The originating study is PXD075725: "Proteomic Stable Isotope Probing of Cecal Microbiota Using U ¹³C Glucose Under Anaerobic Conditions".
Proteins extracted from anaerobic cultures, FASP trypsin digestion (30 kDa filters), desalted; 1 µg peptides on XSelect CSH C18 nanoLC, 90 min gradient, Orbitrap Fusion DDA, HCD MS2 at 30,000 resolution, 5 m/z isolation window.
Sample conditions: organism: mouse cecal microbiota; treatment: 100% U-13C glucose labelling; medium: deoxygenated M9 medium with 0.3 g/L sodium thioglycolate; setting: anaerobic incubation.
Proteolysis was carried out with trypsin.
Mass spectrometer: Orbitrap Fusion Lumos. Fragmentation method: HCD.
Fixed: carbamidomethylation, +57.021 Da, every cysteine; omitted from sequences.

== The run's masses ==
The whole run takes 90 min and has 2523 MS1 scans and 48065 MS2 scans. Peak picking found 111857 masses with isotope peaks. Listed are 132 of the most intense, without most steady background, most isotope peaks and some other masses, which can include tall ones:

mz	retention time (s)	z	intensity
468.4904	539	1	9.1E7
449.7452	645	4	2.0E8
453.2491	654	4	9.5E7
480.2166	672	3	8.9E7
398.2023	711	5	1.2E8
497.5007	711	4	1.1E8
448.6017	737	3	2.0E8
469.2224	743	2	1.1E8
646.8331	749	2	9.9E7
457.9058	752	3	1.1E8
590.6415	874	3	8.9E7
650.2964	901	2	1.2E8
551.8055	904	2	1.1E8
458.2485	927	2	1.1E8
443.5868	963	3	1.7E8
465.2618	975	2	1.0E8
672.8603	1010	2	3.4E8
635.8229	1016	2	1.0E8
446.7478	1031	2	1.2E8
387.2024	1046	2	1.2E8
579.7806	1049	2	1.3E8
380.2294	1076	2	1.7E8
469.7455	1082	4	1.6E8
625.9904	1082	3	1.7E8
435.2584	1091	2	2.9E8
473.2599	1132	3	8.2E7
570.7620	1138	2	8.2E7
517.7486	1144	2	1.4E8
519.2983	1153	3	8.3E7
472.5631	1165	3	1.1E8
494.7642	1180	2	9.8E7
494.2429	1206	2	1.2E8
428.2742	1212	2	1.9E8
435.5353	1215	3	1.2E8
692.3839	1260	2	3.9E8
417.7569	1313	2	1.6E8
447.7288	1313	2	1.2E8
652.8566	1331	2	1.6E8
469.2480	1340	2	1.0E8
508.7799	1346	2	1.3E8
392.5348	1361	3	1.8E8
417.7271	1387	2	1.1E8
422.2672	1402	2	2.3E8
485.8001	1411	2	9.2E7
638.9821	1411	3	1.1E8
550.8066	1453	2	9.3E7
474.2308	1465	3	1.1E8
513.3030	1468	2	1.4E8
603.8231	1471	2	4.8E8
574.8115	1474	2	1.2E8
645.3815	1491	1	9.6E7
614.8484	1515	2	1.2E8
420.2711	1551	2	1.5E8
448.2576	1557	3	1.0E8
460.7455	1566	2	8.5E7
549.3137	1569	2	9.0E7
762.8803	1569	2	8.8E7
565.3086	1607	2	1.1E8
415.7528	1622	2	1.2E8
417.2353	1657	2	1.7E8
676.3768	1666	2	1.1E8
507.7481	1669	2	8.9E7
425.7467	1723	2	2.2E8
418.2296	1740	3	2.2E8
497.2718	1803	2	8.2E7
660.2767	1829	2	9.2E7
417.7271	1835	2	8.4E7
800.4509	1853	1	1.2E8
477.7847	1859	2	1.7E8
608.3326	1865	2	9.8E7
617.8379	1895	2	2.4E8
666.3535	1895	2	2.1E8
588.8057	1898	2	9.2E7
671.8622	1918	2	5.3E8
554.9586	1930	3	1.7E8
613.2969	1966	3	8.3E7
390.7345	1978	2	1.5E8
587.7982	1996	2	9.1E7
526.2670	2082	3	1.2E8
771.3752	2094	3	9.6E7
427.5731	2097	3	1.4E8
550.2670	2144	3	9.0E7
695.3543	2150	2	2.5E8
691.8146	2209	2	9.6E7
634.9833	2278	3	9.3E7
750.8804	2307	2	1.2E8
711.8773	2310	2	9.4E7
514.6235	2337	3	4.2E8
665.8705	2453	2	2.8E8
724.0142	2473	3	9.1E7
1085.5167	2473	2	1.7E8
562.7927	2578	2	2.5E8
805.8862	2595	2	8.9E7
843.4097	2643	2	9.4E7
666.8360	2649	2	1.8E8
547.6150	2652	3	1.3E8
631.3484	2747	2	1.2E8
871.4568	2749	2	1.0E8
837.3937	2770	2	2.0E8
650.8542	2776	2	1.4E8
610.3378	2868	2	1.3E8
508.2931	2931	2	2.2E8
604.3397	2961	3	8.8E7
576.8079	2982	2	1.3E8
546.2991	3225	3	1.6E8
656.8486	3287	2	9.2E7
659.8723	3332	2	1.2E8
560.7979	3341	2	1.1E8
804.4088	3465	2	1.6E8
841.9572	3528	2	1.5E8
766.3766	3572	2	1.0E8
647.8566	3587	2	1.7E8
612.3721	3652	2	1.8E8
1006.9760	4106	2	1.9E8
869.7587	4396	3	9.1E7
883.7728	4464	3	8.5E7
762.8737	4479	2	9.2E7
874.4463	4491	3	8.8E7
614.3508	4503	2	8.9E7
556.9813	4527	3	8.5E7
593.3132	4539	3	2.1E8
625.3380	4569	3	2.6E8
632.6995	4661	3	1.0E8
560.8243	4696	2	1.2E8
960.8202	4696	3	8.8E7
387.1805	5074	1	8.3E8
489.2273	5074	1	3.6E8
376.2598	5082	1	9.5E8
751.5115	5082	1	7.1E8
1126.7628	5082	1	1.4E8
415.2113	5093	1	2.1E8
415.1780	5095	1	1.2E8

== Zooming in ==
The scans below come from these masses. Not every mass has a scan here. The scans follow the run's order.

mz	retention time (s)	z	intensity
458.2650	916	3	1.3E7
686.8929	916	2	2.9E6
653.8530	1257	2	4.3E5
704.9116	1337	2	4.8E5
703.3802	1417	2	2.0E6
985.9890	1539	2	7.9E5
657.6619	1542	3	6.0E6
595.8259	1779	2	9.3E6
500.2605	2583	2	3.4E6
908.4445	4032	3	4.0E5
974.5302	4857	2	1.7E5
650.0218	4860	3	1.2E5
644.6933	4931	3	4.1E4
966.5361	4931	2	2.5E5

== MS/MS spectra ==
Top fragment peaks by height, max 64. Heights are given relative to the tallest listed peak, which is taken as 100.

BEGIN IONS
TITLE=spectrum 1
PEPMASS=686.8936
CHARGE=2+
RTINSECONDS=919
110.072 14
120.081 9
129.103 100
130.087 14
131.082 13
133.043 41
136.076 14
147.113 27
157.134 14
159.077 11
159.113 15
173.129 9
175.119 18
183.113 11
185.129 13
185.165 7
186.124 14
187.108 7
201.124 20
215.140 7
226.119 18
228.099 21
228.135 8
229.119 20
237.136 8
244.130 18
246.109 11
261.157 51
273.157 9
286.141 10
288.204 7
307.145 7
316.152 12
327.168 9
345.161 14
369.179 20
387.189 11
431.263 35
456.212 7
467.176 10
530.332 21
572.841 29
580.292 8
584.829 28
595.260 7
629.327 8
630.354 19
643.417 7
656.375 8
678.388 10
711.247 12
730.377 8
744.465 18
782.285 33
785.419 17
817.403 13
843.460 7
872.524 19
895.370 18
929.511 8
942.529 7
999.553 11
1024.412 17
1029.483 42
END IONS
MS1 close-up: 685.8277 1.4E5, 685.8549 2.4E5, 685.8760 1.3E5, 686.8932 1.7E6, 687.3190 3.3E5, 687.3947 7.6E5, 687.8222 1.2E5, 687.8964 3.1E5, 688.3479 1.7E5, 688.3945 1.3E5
Peak identities:
147.11,y1
261.16,y2
431.26,y4
530.33,y5
643.42,y6
744.47,y7
872.52,y8
572.84,y11++
630.35,y12++
229.12,b2
316.15,b3
629.33,b6
730.38,b7
843.46,b8
942.53,b9
999.55,b10
129.10,y1-H2O
130.09,y1-NH3
244.13,y2-NH3
201.12,a2
678.39,precursor-NH3++
273.16,SGK internal
Sequence: IDSGKQTIVGINK, firm, 99%

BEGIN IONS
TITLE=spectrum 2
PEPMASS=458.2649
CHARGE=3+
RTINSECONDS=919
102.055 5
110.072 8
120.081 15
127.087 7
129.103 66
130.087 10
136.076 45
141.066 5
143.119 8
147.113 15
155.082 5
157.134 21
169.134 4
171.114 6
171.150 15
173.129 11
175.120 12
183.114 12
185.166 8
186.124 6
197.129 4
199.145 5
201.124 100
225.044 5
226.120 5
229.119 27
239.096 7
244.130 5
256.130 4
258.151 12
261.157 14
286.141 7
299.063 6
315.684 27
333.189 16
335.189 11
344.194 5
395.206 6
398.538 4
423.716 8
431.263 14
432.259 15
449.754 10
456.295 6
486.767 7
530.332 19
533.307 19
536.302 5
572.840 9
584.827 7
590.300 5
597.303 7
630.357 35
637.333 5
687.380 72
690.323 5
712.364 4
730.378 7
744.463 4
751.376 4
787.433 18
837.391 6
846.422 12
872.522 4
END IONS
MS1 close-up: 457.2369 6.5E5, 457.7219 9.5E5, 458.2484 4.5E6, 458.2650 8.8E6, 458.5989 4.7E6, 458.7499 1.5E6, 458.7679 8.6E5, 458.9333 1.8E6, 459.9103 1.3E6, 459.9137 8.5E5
Same neutral mass as scan 1, at another charge and at about the same time. Shared peaks include scan 1's y1, y2, y4, y5, y7, y8, y11++ and y12++.
Peak identities:
147.11,y1
261.16,y2
431.26,y4
530.33,y5
744.46,y7
872.52,y8
572.84,y11++
630.36,y12++
229.12,b2
730.38,b7
129.10,y1-H2O
130.09,y1-NH3
244.13,y2-NH3
712.36,b7-H2O
201.12,a2
Sequence: IDSGKQTIVGINK, firm, 99%
Likely also present: DLGPTVSAR/2 at m/z 458.25, with y1 175.12, b3 286.14, y3 333.19, y4 432.26, y5 533.31, y7 687.38

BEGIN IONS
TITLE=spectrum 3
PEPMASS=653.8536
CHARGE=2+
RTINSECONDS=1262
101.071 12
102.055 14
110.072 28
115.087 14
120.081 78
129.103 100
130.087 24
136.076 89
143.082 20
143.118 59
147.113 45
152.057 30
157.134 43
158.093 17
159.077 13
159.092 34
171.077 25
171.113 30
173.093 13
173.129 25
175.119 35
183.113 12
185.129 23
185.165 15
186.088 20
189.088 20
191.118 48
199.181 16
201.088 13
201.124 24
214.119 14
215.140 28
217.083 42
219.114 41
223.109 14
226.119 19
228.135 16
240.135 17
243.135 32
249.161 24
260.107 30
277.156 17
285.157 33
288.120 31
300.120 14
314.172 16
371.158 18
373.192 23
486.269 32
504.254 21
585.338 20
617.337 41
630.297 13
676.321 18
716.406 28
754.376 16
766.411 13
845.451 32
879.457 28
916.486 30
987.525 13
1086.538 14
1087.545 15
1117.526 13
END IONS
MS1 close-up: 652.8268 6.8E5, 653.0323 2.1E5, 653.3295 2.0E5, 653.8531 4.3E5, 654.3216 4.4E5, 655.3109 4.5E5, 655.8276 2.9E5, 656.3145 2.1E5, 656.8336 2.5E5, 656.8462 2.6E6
Peak identities:
147.11,y1
766.41,y7
185.13,b2
314.17,b3
129.10,y1-H2O
130.09,y1-NH3
157.13,a2
101.07,immonium Q
102.06,immonium E
120.08,immonium F
Sequence: ALEVQADAFSKK, speculative, 25%

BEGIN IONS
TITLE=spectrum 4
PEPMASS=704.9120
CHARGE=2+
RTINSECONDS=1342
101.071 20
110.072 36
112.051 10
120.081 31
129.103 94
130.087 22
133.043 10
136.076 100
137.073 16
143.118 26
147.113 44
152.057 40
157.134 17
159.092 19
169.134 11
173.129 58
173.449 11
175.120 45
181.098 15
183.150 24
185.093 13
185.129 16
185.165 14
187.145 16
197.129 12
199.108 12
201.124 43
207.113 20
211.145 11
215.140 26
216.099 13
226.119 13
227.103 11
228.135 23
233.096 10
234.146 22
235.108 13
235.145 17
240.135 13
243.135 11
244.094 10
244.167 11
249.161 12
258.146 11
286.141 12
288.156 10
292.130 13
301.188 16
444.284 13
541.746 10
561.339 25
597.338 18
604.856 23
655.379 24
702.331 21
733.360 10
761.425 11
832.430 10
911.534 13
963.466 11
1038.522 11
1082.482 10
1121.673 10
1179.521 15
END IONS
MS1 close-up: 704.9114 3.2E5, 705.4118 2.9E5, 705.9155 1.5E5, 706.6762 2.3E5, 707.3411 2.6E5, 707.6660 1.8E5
Peak identities:
147.11,y1
234.15,y2
444.28,y4
655.38,y6
911.53,y8
1121.67,y10
561.34,y10++
604.86,y11++
201.12,b2
288.16,b3
129.10,y1-H2O
130.09,y1-NH3
173.13,a2
101.07,immonium Q
Sequence: SISPIKQPNPLSK, firm, 99%

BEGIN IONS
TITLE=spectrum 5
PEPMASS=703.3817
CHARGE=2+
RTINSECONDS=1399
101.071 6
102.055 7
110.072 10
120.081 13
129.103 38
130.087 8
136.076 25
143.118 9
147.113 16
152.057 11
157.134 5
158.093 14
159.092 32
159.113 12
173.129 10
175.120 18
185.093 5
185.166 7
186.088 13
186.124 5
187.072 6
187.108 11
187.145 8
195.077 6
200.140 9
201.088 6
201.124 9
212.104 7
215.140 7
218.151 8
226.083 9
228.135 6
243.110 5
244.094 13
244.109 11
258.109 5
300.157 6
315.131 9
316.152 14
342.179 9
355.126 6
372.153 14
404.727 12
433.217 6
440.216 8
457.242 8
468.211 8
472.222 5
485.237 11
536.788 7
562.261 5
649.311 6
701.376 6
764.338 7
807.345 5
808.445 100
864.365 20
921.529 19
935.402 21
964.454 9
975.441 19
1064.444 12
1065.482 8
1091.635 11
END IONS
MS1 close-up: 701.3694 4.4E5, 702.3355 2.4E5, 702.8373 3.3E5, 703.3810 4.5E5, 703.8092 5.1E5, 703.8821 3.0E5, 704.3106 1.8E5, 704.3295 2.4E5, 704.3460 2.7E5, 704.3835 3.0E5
Peak identities:
175.12,y1
808.45,y8
404.73,y8++
921.53,y9
1091.64,y11
186.09,b2
315.13,b3
372.15,b4
485.24,b5
355.13,b4-NH3
468.21,b5-NH3
158.09,a2
457.24,a5
258.11,AEG internal
300.16,EGL internal
102.06,immonium E
110.07,immonium H
Sequence: NAEGLLPAGHSIAR, good, 90%
Likely also present: VGWEAGNMESGNR/2 at m/z 703.81, with y4 433.22, b4 472.22, y5 562.26, y7 807.35, y8 864.37, y9 935.40, y10 1064.44

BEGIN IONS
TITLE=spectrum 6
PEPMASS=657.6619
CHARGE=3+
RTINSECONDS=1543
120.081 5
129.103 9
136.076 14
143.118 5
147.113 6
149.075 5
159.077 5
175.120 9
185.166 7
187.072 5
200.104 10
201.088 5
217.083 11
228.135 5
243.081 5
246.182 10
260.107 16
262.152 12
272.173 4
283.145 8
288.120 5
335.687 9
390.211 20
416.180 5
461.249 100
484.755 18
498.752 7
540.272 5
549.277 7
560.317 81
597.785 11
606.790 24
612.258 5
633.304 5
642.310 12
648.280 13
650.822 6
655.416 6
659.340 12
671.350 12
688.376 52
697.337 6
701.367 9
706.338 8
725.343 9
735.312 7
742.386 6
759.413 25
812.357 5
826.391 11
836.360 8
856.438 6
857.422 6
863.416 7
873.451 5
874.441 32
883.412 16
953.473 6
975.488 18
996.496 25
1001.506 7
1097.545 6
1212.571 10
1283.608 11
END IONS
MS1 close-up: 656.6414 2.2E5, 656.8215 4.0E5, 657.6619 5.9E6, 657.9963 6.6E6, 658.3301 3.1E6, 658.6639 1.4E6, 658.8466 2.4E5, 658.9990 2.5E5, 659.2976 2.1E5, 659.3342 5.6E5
Peak identities:
175.12,y1
262.15,y2
390.21,y3
461.25,y4
560.32,y5
688.38,y6
759.41,y7
874.44,y8
975.49,y9
856.44,y16++
260.11,b2
612.26,b5
725.34,b6
826.39,b7
883.41,b8
996.50,b9
498.75,b9++
1097.55,b10
549.28,b10++
1212.57,b11
606.79,b11++
1283.61,b12
642.31,b12++
706.34,b13++
671.35,y6-NH3
335.69,y6-H2O++
742.39,y7-NH3
857.42,y8-NH3
243.08,b2-NH3
540.27,b10-H2O++
597.79,b11-H2O++
633.30,b12-H2O++
697.34,b13-H2O++
159.08,TG internal
187.07,DA internal
200.10,AQ internal
217.08,TD internal
228.14,QV internal
288.12,TDA internal
416.18,TDAQ internal
Sequence: MQTNHLTGLTDAQVAQSR, firm, 99%

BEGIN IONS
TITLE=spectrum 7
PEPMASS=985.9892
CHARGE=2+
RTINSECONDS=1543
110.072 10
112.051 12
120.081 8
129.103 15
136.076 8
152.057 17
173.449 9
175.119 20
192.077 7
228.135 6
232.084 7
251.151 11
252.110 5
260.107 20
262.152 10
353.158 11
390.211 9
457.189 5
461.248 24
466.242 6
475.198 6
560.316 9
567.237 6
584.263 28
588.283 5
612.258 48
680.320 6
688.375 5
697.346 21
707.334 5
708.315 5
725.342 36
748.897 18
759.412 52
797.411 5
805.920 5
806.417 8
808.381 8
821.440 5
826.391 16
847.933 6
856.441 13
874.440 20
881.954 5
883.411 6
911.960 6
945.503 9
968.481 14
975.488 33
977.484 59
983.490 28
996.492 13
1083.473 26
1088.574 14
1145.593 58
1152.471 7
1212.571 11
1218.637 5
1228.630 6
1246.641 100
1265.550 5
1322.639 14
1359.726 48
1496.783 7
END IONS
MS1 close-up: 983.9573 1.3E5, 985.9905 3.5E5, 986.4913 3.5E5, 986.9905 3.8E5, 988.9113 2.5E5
Same neutral mass as scan 6, at another charge and at about the same time. Recurring here: that scan's y3, y4, y5, y6, y7, y8, y9 and y16++.
Peak identities:
175.12,y1
262.15,y2
390.21,y3
461.25,y4
560.32,y5
688.38,y6
759.41,y7
874.44,y8
975.49,y9
1088.57,y10
1145.59,y11
1246.64,y12
1359.73,y13
1496.78,y14
748.90,y14++
805.92,y15++
856.44,y16++
260.11,b2
475.20,b4
612.26,b5
725.34,b6
826.39,b7
883.41,b8
996.49,b9
1212.57,b11
1228.63,y12-H2O
797.41,y15-NH3++
847.93,y16-NH3++
911.96,y17-NH3++
457.19,b4-H2O
707.33,b6-H2O
708.32,b6-NH3
808.38,b7-H2O
584.26,a5
697.35,a6
977.48,precursor-NH3++
228.14,QV internal
251.15,HL internal
252.11,NH internal
353.16,TNH internal
466.24,TNHL internal
110.07,immonium H
806.42,y15++ M+1
Sequence: MQTNHLTGLTDAQVAQSR, firm, 99%

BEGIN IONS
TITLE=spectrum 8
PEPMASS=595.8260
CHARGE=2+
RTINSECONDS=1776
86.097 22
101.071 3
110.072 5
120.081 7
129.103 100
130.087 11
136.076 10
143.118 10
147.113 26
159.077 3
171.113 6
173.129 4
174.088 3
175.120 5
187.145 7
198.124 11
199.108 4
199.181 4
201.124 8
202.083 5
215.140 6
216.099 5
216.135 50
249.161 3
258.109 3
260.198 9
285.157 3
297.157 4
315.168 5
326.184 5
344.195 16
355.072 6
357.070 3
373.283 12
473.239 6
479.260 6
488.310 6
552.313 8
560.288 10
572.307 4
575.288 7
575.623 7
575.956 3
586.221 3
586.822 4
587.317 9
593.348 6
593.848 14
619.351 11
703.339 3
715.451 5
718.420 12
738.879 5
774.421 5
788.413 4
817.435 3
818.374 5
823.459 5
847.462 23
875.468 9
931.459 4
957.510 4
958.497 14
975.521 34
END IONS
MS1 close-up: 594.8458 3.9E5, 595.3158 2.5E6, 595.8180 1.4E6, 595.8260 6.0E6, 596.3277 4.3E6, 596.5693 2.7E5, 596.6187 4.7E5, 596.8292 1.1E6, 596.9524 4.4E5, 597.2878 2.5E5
Peak identities:
147.11,y1
260.20,y2
373.28,y3
488.31,y4
619.35,y5
718.42,y6
847.46,y7
975.52,y8
552.31,y9++
216.14,b2
344.20,b3
473.24,b4
572.31,b5
818.37,b7
931.46,b8
129.10,y1-H2O
130.09,y1-NH3
957.51,y8-H2O
958.50,y8-NH3
479.26,y8-H2O++
198.12,b2-H2O
199.11,b2-NH3
326.18,b3-H2O
586.82,precursor-H2O++
587.32,precursor-NH3++
258.11,QE internal
86.10,immonium L/I
101.07,immonium Q
Sequence: SKQEVMDLLK, firm, 99%

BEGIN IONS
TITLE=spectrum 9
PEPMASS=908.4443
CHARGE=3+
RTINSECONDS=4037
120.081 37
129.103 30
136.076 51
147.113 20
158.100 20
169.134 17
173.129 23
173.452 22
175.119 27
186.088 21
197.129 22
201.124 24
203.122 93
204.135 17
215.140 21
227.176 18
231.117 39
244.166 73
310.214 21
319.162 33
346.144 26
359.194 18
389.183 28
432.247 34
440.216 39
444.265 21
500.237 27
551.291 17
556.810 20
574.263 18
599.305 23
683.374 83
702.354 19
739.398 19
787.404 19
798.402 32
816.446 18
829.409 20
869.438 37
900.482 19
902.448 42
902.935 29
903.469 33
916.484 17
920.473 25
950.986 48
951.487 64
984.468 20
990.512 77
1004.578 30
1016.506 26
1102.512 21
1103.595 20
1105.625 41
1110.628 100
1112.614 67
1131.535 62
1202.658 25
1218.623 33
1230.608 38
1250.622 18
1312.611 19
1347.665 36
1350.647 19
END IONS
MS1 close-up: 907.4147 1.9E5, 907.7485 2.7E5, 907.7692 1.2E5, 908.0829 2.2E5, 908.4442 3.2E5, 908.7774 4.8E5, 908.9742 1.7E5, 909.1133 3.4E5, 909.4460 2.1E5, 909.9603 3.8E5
Peak identities:
147.11,y1
244.17,y2
359.19,y3
683.37,y6
798.40,y7
869.44,y8
1016.51,y9
1131.54,y10
1230.61,y11
215.14,b2
920.47,b9
129.10,y1-H2O
197.13,b2-H2O
310.21,b3-H2O
739.40,b8-H2O
1347.67,b13-H2O
389.18,PYQ internal
440.22,DPQV internal
574.26,PYQGQ internal
120.08,immonium F
136.08,immonium Y
Sequence: ITLADGSVYPYQGQVDFADPQVDPK, good, 90%

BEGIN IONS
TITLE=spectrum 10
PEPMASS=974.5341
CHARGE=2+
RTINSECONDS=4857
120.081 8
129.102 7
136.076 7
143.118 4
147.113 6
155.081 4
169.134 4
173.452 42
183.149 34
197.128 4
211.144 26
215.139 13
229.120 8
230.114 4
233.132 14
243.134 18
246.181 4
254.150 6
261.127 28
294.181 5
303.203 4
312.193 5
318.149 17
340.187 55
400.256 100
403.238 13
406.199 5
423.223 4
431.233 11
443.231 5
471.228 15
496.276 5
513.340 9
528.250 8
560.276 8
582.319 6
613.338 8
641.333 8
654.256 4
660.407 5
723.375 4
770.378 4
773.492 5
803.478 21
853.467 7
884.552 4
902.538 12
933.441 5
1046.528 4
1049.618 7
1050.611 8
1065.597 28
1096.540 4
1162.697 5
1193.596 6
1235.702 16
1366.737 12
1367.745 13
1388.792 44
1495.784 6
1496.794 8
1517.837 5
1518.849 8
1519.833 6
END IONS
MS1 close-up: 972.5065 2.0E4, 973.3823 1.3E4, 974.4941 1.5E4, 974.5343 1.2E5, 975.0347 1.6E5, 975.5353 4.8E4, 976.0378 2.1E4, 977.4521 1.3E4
Peak identities:
803.48,y7
902.54,y8
1049.62,y9
1162.70,y10
1388.79,y12
1517.84,y13
261.13,b2
318.15,b3
431.23,b4
560.28,b5
1046.53,b9
197.13,b2-CH4SO
254.15,b3-CH4SO
496.28,b5-CH4SO
233.13,a2
403.24,a4
340.19,IEP internal
120.08,immonium F
1518.85,y13 M+1
Sequence: M(+15.99)LGIEPELFVPLFAISR, firm, 99%

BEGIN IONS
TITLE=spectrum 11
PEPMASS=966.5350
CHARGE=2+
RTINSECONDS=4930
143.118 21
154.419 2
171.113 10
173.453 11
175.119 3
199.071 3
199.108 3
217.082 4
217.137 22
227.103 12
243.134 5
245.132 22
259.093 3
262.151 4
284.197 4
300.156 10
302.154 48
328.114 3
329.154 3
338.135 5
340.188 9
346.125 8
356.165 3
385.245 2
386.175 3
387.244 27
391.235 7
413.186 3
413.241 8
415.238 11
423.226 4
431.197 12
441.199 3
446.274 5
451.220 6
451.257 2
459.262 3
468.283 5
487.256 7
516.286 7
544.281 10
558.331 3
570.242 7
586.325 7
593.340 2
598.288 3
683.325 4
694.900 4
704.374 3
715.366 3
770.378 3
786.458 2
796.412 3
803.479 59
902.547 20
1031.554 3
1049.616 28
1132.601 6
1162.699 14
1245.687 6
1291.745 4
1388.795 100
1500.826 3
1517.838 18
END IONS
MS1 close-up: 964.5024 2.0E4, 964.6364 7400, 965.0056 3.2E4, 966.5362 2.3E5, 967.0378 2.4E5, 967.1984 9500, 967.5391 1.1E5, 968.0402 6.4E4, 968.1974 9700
Relative to scan 10, the neutral mass is about 16.00 Da lighter. The peaks in common include that scan's y7, y8, y9, y10, y12 and y13. Shifted by that mass: scan 10's b2 to 245.13, b3 to 302.15, b4 to 415.24, b5 to 544.28.
Peak identities:
175.12,y1
262.15,y2
446.27,y4
593.34,y5
803.48,y7
902.55,y8
1049.62,y9
1162.70,y10
1291.75,y11
1388.80,y12
694.90,y12++
1517.84,y13
245.13,b2
302.15,b3
415.24,b4
544.28,b5
770.38,b7
786.46,y7-NH3
217.14,a2
387.24,a4
516.29,a5
143.12,LG-CO internal
171.11,LG internal
199.11,EP-CO internal
227.10,EP internal
243.13,IE internal
284.20,LGI internal
300.16,GIE internal
340.19,IEP internal
413.24,LGIE internal
487.26,PELF internal
586.33,PELFV internal
Sequence: MLGIEPELFVPLFAISR, firm, 99%

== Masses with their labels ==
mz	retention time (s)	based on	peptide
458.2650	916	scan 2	IDSGKQTIVGINK
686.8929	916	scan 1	IDSGKQTIVGINK
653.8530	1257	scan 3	ALEVQADAFSKK (only a guess)
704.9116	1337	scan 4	SISPIKQPNPLSK
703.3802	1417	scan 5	NAEGLLPAGHSIAR
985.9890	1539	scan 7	MQTNHLTGLTDAQVAQSR
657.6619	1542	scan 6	MQTNHLTGLTDAQVAQSR
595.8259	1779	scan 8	SKQEVMDLLK
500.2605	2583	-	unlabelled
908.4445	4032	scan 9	ITLADGSVYPYQGQVDFADPQVDPK
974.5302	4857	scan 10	M(+15.99)LGIEPELFVPLFAISR
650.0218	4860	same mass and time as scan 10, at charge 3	M(+15.99)LGIEPELFVPLFAISR
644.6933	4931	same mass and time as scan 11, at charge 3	MLGIEPELFVPLFAISR
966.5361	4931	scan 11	MLGIEPELFVPLFAISR